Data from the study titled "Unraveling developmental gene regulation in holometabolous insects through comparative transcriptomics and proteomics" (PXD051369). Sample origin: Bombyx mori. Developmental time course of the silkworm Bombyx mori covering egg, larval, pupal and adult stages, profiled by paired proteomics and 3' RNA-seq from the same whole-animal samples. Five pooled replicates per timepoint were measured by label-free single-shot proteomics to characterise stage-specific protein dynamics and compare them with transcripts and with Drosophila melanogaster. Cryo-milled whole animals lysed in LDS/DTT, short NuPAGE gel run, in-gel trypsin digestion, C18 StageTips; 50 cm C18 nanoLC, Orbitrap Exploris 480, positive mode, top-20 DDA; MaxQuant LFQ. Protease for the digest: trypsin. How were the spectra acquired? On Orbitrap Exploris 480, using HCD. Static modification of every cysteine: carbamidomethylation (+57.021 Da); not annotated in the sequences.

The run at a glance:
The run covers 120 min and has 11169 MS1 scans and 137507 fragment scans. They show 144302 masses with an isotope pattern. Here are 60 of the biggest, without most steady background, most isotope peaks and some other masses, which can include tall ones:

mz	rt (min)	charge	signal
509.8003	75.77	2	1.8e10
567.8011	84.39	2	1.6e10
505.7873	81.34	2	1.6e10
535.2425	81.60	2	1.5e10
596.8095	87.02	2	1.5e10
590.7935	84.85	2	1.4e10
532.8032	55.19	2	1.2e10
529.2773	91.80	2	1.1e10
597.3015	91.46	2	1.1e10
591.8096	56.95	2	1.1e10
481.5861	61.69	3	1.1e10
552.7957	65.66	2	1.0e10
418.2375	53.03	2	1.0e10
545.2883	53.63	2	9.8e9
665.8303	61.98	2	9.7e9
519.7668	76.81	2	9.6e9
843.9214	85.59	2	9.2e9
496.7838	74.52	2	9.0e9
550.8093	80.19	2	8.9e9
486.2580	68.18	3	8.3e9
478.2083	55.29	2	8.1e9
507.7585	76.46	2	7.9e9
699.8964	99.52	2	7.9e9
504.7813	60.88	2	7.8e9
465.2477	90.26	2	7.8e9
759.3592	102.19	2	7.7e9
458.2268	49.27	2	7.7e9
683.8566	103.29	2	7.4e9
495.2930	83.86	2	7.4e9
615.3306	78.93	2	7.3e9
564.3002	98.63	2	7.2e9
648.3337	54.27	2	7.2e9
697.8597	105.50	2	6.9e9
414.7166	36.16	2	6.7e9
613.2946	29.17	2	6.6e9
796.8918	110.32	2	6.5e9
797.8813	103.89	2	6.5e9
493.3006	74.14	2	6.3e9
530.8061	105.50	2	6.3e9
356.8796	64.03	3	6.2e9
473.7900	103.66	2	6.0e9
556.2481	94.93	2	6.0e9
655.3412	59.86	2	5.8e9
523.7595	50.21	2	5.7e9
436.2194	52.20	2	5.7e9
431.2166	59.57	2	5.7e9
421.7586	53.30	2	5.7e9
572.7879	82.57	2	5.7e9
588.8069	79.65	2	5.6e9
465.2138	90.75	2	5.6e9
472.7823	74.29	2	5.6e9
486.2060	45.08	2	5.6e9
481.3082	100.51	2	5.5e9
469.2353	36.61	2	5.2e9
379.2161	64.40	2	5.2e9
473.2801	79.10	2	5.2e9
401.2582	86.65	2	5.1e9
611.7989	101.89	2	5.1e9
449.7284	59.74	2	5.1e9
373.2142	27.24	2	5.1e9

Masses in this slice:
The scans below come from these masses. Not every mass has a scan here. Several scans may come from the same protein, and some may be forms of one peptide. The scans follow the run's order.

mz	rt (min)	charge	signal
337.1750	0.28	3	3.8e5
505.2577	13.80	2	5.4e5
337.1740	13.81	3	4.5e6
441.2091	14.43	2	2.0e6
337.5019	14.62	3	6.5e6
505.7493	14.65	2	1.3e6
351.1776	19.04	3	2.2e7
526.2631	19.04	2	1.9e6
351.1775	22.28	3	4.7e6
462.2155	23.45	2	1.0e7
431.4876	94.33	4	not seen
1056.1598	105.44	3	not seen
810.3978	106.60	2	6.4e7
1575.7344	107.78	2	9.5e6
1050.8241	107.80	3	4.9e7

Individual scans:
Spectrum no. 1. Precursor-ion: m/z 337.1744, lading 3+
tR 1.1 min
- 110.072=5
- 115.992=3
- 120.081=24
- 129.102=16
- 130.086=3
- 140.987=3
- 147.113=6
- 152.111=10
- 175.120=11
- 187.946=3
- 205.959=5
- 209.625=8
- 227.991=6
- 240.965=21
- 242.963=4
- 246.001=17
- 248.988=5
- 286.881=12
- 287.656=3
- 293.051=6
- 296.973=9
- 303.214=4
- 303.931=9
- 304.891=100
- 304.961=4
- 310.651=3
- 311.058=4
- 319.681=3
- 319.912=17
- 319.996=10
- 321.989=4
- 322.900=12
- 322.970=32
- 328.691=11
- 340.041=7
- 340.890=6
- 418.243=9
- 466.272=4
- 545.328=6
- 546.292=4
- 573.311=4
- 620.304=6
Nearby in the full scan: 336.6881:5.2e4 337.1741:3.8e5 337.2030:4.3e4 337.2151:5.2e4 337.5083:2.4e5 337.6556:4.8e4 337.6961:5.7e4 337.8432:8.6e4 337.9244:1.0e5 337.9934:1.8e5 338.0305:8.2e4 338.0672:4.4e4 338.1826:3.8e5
Marked peaks:
147.113 y1 +K
303.214 y2 +R
152.111 y2^2
418.243 y3 +D
209.625 y3^2
620.304 y5 +SD
310.651 y5^2
129.102 y1-H2O
130.086 y1-NH3
120.081 imm F
What it could be:
1. KFNSDDRK 95%

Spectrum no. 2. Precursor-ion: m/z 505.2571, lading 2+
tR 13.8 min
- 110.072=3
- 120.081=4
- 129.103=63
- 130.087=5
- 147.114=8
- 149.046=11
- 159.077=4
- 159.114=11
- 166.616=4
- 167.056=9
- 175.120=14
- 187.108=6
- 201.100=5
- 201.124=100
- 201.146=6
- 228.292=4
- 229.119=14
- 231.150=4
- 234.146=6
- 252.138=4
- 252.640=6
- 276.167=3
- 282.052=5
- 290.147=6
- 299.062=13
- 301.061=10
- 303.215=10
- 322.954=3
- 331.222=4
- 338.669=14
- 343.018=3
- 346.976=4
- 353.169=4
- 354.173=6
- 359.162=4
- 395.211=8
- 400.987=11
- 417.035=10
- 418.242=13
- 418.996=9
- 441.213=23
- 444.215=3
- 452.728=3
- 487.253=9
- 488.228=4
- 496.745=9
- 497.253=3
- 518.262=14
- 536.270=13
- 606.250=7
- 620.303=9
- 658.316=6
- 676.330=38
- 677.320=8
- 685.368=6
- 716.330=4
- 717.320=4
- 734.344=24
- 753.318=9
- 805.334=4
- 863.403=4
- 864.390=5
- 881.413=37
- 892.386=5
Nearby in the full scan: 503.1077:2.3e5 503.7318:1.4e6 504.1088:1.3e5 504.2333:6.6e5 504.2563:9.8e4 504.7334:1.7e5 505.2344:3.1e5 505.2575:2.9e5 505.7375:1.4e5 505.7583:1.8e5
Same neutral mass as scan 1, in a different charge state, but 13 min later. Shared peaks include scan 1's y1, y2, y3 and y5.
Marked peaks:
147.114 y1 +K
303.215 y2 +R
418.242 y3 +D
620.303 y5 +SD
734.344 y6 +N
881.413 y7 +F
441.213 y7^2
863.403 b7
129.103 y1-H2O
130.087 y1-NH3
716.330 y6-H2O
717.320 y6-NH3
359.162 y6-NH3^2
864.390 y7-NH3
496.745 parent-NH3^2
120.081 imm F
What it could be:
1. KFNSDDRK 98%

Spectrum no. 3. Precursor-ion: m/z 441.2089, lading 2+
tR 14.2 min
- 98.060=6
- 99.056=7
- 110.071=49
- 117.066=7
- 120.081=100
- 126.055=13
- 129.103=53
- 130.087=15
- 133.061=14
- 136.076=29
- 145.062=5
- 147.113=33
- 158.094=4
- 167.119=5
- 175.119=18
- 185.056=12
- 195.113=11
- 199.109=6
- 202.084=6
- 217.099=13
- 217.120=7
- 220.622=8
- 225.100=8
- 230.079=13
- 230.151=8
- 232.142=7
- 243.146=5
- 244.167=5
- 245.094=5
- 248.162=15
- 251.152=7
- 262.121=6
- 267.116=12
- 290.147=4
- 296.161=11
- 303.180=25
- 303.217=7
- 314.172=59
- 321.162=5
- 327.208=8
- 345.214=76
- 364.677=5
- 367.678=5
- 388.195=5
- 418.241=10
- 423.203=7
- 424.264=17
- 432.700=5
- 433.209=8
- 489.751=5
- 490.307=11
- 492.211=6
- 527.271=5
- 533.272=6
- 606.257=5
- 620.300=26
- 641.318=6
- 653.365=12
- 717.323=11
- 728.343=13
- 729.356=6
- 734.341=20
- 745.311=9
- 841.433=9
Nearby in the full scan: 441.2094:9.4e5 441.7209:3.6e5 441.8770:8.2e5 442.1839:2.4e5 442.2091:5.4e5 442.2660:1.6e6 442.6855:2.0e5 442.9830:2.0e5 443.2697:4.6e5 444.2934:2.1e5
Compared with scan 2, the neutral mass is about 128.10 Da lighter. Recurring here: that scan's y1, y2, y3, y5 and y6.
Marked peaks:
147.113 y1 +K
303.217 y2 +R
418.241 y3 +D
533.272 y4 +D
620.300 y5 +S
734.341 y6 +N
367.678 y6^2
262.121 b2 +FN
129.103 y1-H2O
130.087 y1-NH3
717.323 y6-NH3
245.094 b2-NH3
321.162 a3
432.700 parent-NH3^2
120.081 imm F
What it could be:
1. FNSDDRK 99%
Probable co-eluting peptide: GSNSHLSNSHAGR, 3+, precursor 441.88. Ions: b2 145.062, y1 175.119, y2 232.142, y3 303.180, y5 527.271, y6 641.318, y7 728.343, y8 841.433

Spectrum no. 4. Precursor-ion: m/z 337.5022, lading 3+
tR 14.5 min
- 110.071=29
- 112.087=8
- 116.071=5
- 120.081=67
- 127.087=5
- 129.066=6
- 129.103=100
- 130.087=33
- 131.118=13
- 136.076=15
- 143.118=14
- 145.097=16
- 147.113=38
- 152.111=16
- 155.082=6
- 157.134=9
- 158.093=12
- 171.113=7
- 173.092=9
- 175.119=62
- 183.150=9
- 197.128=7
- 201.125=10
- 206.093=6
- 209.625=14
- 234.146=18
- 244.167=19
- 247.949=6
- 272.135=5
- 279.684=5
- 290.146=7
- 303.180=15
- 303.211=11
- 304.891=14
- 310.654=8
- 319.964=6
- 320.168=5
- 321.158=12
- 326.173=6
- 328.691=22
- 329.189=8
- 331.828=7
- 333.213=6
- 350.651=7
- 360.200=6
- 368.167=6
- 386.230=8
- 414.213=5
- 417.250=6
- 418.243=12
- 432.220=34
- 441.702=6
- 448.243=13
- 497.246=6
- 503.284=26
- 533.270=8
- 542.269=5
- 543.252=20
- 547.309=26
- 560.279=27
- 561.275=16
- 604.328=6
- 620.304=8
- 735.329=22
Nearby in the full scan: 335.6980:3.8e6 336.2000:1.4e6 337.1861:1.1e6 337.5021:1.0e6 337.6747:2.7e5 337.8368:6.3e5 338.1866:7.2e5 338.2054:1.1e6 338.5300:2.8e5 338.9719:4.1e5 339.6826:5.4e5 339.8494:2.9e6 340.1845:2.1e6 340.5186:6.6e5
Relative to scan 1, this peptide measures about 0.98 Da heavier. Recurring here: that scan's y1, y2, y2^2, y3, y3^2, y5 and y5^2.
Marked peaks:
147.113 y1 +K
303.211 y2 +R
152.111 y2^2
418.243 y3 +D
209.625 y3^2
533.270 y4 +D
620.304 y5 +S
310.654 y5^2
735.329 y6 +N[+0.9840]
368.167 y6^2
441.702 y7^2 +F
129.103 y1-H2O
130.087 y1-NH3
331.828 parent-NH3^3
112.087 imm R-NH3
120.081 imm F
What it could be:
1. KFN[+0.9840]SDDRK 99%

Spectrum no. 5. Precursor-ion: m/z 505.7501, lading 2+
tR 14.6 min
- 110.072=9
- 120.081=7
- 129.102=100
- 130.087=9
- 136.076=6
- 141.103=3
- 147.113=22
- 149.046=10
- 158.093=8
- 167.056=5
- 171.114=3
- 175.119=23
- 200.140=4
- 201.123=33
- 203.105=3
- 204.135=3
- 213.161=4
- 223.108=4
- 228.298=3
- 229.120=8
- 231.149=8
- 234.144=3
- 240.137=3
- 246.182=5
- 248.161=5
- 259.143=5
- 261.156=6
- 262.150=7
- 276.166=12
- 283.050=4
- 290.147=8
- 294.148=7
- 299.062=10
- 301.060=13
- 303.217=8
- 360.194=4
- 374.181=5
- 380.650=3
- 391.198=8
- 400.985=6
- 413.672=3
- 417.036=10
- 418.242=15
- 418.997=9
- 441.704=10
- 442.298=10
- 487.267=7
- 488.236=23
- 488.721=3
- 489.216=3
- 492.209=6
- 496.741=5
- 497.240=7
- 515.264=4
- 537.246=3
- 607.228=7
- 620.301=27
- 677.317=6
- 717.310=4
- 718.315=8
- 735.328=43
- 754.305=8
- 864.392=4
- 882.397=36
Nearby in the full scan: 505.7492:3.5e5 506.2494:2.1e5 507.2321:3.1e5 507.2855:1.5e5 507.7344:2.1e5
The same neutral mass as scan 4, in a different charge state and at about the same time. Shared peaks include that scan's y1, y2, y3, y5, y6 and y7^2.
Marked peaks:
147.113 y1 +K
303.217 y2 +R
418.242 y3 +D
620.301 y5 +SD
735.328 y6 +N[+0.9840]
882.397 y7 +F
441.704 y7^2
391.198 b3 +KFN[+0.9840]
864.392 b7
129.102 y1-H2O
130.087 y1-NH3
515.264 y4-H2O
259.143 b2-NH3
496.741 parent-H2O^2
497.240 parent-NH3^2
120.081 imm F
What it could be:
1. KFN[+0.9840]SDDRK 99%

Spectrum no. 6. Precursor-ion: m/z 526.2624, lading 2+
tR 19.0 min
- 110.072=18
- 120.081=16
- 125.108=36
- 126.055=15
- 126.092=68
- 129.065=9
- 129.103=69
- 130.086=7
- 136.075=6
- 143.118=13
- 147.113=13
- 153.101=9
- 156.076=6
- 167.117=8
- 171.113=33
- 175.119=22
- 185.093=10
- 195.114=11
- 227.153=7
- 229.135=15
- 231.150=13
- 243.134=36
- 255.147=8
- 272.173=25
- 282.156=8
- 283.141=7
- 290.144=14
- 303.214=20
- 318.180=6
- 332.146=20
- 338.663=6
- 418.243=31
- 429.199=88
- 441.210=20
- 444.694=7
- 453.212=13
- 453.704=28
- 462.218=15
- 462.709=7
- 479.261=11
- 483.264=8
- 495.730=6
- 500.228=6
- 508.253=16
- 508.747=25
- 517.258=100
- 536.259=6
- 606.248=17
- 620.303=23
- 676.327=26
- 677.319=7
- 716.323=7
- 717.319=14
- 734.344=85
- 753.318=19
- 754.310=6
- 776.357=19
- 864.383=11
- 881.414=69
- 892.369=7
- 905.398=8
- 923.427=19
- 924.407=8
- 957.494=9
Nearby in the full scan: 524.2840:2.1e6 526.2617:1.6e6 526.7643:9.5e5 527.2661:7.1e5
Relative to scan 1, the neutral mass is about 42.01 Da heavier. The peaks in common include scan 1's y1, y2, y3 and y5.
Marked peaks:
147.113 y1 +K
303.214 y2 +R
418.243 y3 +D
620.303 y5 +SD
734.344 y6 +N
881.414 y7 +F
441.210 y7^2
171.113 b1 +[+42.0106]-K
318.180 b2 +F
453.212 b7^2
129.103 y1-H2O
130.086 y1-NH3
717.319 y6-NH3
864.383 y7-NH3
444.694 b7-NH3^2
143.118 a1
517.258 parent-H2O^2
120.081 imm F
What it could be:
1. [+42.0106]-KFNSDDRK 85%

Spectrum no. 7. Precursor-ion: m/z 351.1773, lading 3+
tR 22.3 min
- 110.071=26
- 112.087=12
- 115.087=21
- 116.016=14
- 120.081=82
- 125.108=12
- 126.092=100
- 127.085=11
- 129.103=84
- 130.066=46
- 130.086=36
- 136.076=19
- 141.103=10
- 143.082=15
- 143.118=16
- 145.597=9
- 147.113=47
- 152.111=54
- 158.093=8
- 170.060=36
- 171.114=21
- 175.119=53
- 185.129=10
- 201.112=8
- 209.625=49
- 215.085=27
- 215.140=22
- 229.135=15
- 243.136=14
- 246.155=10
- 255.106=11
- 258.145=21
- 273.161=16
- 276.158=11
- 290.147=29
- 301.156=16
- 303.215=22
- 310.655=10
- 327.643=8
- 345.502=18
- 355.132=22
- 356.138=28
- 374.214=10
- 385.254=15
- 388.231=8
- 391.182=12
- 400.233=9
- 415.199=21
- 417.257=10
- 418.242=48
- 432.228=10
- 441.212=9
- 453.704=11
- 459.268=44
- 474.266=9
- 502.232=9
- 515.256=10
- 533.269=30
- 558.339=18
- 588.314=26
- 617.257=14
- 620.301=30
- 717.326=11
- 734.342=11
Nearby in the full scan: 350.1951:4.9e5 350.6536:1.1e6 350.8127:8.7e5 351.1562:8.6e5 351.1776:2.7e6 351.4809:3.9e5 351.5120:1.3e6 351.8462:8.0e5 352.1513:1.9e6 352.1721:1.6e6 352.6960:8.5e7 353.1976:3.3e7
The same neutral mass as scan 6, at another charge, but 3 min later. Recurring here: scan 6's b1, y1, y2, y3, y5, y6 and y7^2.
Marked peaks:
147.113 y1 +K
303.215 y2 +R
152.111 y2^2
418.242 y3 +D
209.625 y3^2
533.269 y4 +D
620.301 y5 +S
310.655 y5^2
734.342 y6 +N
441.212 y7^2 +F
171.114 b1 +[+42.0106]-K
432.228 b3 +FN
129.103 y1-H2O
130.086 y1-NH3
400.233 y3-H2O
201.112 y3-NH3^2
515.256 y4-H2O
301.156 b2-NH3
415.199 b3-NH3
502.232 b4-NH3
617.257 b5-NH3
143.118 a1
345.502 parent-NH3^3
112.087 imm R-NH3
120.081 imm F
What it could be:
1. [+42.0106]-KFNSDDRK 90%

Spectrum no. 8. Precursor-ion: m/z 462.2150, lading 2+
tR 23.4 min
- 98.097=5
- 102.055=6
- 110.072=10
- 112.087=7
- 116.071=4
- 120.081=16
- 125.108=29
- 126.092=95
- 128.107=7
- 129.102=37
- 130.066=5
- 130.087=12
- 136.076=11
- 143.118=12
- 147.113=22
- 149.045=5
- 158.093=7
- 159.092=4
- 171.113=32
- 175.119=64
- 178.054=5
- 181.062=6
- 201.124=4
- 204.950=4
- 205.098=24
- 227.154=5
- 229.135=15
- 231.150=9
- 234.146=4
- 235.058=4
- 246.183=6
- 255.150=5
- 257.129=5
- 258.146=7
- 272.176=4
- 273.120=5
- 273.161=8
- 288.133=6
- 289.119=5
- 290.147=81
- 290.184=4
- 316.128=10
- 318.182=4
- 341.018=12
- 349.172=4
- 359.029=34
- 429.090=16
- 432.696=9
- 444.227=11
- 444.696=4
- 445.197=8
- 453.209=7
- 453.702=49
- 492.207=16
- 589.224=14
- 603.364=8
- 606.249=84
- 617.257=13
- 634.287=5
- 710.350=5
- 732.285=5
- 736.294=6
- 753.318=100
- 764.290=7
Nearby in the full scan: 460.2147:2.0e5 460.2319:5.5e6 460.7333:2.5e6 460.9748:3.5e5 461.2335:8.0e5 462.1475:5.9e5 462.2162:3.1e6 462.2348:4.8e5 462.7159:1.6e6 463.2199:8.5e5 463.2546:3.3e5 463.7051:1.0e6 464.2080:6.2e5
Relative to scan 7, this peptide measures about 128.09 Da lighter. The peaks in common include scan 7's b1. Shifted by that mass: scan 7's y2 to 175.119 (y1 here), y3 to 290.147 (y2 here), y5 to 492.207 (y4 here), y6 to 606.249 (y5 here).
Marked peaks:
175.119 y1 +R
290.147 y2 +D
492.207 y4 +SD
606.249 y5 +N
753.318 y6 +F
171.113 b1 +[+42.0106]-K
318.182 b2 +F
634.287 b5 +NSD
158.093 y1-NH3
273.120 y2-NH3
589.224 y5-NH3
736.294 y6-NH3
617.257 b5-NH3
732.285 b6-NH3
143.118 a1
290.184 a2
453.209 parent-H2O^2
453.702 parent-NH3^2
112.087 imm R-NH3
120.081 imm F
What it could be:
1. [+42.0106]-KFNSDDR 90%

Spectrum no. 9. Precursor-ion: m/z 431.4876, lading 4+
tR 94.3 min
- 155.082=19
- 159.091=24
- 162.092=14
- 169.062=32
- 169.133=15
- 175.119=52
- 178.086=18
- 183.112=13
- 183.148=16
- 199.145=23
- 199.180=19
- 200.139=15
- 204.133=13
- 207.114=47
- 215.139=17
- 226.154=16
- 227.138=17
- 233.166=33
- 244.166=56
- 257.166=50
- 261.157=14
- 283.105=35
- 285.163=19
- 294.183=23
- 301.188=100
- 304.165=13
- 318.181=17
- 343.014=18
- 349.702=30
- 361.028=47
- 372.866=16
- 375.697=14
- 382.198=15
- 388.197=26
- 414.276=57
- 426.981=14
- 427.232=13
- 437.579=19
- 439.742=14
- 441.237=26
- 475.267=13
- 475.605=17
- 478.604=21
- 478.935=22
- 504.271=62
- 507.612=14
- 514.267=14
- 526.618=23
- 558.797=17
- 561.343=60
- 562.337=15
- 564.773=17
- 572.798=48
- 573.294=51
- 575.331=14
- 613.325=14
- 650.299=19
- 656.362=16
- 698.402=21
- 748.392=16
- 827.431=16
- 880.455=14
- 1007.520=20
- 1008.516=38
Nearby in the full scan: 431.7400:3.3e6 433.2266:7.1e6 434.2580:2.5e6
Marked peaks:
244.166 y2 +PK
301.188 y3 +G
414.276 y4 +L
561.343 y5 +F
698.402 y6 +H
349.702 y6^2
827.431 y7 +E
437.579 y11^3
475.267 y12^3 +L
388.197 b10^3
226.154 y2-H2O
227.138 y2-NH3
169.062 b2-NH3
283.105 b3-NH3
439.742 b8-H2O^2
1007.520 b9-H2O
1008.516 b9-NH3
504.271 b9-H2O^2
572.798 b10-H2O^2
573.294 b10-NH3^2
426.981 parent-H2O^4
427.232 parent-NH3^4
155.082 int. GP
318.181 int. FLG
475.605 y12^3 iso1
What it could be:
1. QGNLDRVLEHFLGPK 98%

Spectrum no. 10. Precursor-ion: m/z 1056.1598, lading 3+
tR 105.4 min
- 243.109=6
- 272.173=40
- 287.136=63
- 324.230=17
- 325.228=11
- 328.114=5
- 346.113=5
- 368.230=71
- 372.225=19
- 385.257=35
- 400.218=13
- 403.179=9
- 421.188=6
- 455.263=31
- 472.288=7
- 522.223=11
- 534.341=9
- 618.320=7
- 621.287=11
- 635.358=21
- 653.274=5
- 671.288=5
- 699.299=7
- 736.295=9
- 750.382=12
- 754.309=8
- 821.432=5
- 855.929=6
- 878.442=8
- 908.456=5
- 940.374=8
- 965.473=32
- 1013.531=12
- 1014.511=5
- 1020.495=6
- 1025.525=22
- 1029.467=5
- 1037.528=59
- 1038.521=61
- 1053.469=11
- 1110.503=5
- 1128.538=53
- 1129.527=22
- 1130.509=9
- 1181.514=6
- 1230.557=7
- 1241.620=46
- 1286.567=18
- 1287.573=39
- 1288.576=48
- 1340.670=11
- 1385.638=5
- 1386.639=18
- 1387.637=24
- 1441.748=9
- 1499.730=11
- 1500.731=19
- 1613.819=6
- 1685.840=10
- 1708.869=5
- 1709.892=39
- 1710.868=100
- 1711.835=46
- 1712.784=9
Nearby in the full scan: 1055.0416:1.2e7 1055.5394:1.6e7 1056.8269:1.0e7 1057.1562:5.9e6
Marked peaks:
272.173 y2 +PR
385.257 y3 +L
635.358 y5 +SY
750.382 y6 +D
878.442 y7 +Q
965.473 y8 +S
1128.538 y9 +Y
1241.620 y10 +I
1441.748 y12 +TV
754.309 b6
940.374 b8 +DA
1053.469 b9 +L
1181.514 b11 +GA
368.230 y3-NH3
618.320 y5-NH3
1020.495 y19-NH3^2
346.113 b3-H2O
736.295 b6-H2O
243.109 int. GAGG
What it could be:
1. EM[+15.9949]SYNIDALGAGGSVDETVIYSQDSYLPR 99%

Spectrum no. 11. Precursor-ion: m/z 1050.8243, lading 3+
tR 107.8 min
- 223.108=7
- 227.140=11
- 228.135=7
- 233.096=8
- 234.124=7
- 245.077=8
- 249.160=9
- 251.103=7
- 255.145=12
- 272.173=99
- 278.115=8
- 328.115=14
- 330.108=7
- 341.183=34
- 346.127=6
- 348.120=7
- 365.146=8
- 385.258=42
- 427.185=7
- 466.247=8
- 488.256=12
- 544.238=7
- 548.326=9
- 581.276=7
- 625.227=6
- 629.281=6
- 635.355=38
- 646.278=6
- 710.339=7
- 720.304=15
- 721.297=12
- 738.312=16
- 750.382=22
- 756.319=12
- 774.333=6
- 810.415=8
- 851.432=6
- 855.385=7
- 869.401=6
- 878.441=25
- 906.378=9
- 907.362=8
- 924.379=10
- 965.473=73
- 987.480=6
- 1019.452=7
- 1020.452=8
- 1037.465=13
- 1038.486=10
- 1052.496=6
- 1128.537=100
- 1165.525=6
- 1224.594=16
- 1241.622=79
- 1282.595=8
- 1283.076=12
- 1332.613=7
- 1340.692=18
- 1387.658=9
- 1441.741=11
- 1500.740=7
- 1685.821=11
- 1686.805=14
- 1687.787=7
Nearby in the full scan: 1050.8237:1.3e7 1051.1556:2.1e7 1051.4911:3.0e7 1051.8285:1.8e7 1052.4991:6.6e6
Relative to scan 10, this peptide measures about 16.01 Da lighter. The peaks in common include that scan's y3, y5, y6, y7, y8, y9, y10 and y12. Shifted by that mass: scan 10's b6 to 738.312, b8 to 924.379, b9 to 1037.465, b11 to 1165.525.
Marked peaks:
272.173 y2 +PR
385.258 y3 +L
548.326 y4 +Y
635.355 y5 +S
750.382 y6 +D
878.441 y7 +Q
965.473 y8 +S
1128.537 y9 +Y
1241.622 y10 +I
1340.692 y11 +V
1441.741 y12 +T
1685.821 y14 +DE
348.120 b3 +EMS
625.227 b5 +YN
738.312 b6 +I
924.379 b8 +DA
1037.465 b9 +L
1165.525 b11 +GA
255.145 y2-NH3
1224.594 y10-NH3
720.304 b6-H2O
906.378 b8-H2O
907.362 b8-NH3
1019.452 b9-H2O
233.096 a2
223.108 int. SY-CO
228.135 int. NI
245.077 int. DE
251.103 int. SY
278.115 int. YN
328.115 int. DET-H2O
346.127 int. DET
365.146 int. SYN
1020.452 b9-H2O iso1
What it could be:
1. EMSYNIDALGAGGSVDETVIYSQDSYLPR 99%

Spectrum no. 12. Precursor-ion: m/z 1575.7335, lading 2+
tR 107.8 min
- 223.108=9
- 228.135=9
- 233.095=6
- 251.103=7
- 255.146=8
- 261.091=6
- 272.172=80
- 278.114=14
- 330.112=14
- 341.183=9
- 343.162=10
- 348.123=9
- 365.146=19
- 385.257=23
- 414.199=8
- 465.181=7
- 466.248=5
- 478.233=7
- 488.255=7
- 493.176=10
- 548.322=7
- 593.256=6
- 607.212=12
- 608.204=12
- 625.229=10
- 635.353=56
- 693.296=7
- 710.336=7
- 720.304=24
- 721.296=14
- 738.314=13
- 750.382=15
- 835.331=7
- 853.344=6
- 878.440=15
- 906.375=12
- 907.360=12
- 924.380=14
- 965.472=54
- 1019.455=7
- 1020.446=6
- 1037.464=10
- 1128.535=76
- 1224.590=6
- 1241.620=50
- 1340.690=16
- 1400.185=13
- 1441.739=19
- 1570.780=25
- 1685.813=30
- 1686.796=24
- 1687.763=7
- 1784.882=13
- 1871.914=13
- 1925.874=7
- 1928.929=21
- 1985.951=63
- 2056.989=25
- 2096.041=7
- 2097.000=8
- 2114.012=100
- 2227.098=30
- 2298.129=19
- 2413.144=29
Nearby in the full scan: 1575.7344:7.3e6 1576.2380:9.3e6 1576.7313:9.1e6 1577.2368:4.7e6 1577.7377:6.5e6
Same neutral mass as scan 11, at another charge and at about the same time. Shared peaks include scan 11's y6, y7, y8, y9, y10, y11, y12 and y14.
Marked peaks:
272.172 y2 +PR
385.257 y3 +L
548.322 y4 +Y
635.353 y5 +S
750.382 y6 +D
878.440 y7 +Q
965.472 y8 +S
1128.535 y9 +Y
1241.620 y10 +I
1340.690 y11 +V
1441.739 y12 +T
1570.780 y13 +E
1685.813 y14 +D
1784.882 y15 +V
1871.914 y16 +S
1928.929 y17 +G
1985.951 y18 +G
2056.989 y19 +A
2114.012 y20 +G
2227.098 y21 +L
2298.129 y22 +A
2413.144 y23 +D
261.091 b2 +EM
348.123 b3 +S
625.229 b5 +YN
738.314 b6 +I
853.344 b7 +D
924.380 b8 +A
1037.464 b9 +L
255.146 y2-NH3
1224.590 y10-NH3
2097.000 y20-NH3
330.112 b3-H2O
493.176 b4-H2O
608.204 b5-NH3
720.304 b6-H2O
721.296 b6-NH3
835.331 b7-H2O
906.375 b8-H2O
907.360 b8-NH3
1019.455 b9-H2O
1020.446 b9-NH3
233.095 a2
223.108 int. SY-CO
228.135 int. NI
251.103 int. SY
278.114 int. YN
343.162 int. NID
365.146 int. SYN
414.199 int. NIDA
478.233 int. SYNI
What it could be:
1. EMSYNIDALGAGGSVDETVIYSQDSYLPR 99%

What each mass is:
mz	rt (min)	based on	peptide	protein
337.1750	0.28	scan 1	KFNSDDRK	Apolipophorins (A0A8R2AHC4)
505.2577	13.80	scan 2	KFNSDDRK	Apolipophorins (A0A8R2AHC4)
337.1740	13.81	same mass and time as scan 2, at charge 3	KFNSDDRK	Apolipophorins (A0A8R2AHC4)
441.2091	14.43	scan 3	FNSDDRK	Apolipophorins (A0A8R2AHC4)
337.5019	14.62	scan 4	KFN[+0.9840]SDDRK	Apolipophorins (A0A8R2AHC4)
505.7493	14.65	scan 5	KFN[+0.9840]SDDRK	Apolipophorins (A0A8R2AHC4)
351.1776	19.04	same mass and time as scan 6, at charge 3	[+42.0106]-KFNSDDRK	Apolipophorins (A0A8R2AHC4)
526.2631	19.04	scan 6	[+42.0106]-KFNSDDRK	Apolipophorins (A0A8R2AHC4)
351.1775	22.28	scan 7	[+42.0106]-KFNSDDRK	Apolipophorins (A0A8R2AHC4)
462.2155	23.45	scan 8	[+42.0106]-KFNSDDR	Apolipophorins (A0A8R2AHC4)
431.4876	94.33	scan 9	QGNLDRVLEHFLGPK	Apolipophorins (A0A8R2AHC4)
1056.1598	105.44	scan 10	EM[+15.9949]SYNIDALGAGGSVDETVIYSQDSYLPR	Apolipophorins (A0A8R2AHC4)
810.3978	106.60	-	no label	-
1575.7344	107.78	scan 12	EMSYNIDALGAGGSVDETVIYSQDSYLPR	Apolipophorins (A0A8R2AHC4)
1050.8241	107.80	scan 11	EMSYNIDALGAGGSVDETVIYSQDSYLPR	Apolipophorins (A0A8R2AHC4)

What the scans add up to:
- Scans 1, 2, 3, 4, 5, 6, 7, 8, 9, 10, 11 and 12: 5 peptides of Apolipophorins (A0A8R2AHC4). These scans cover residues 596-603, 609-637 and 661-675 of its 3317 residues.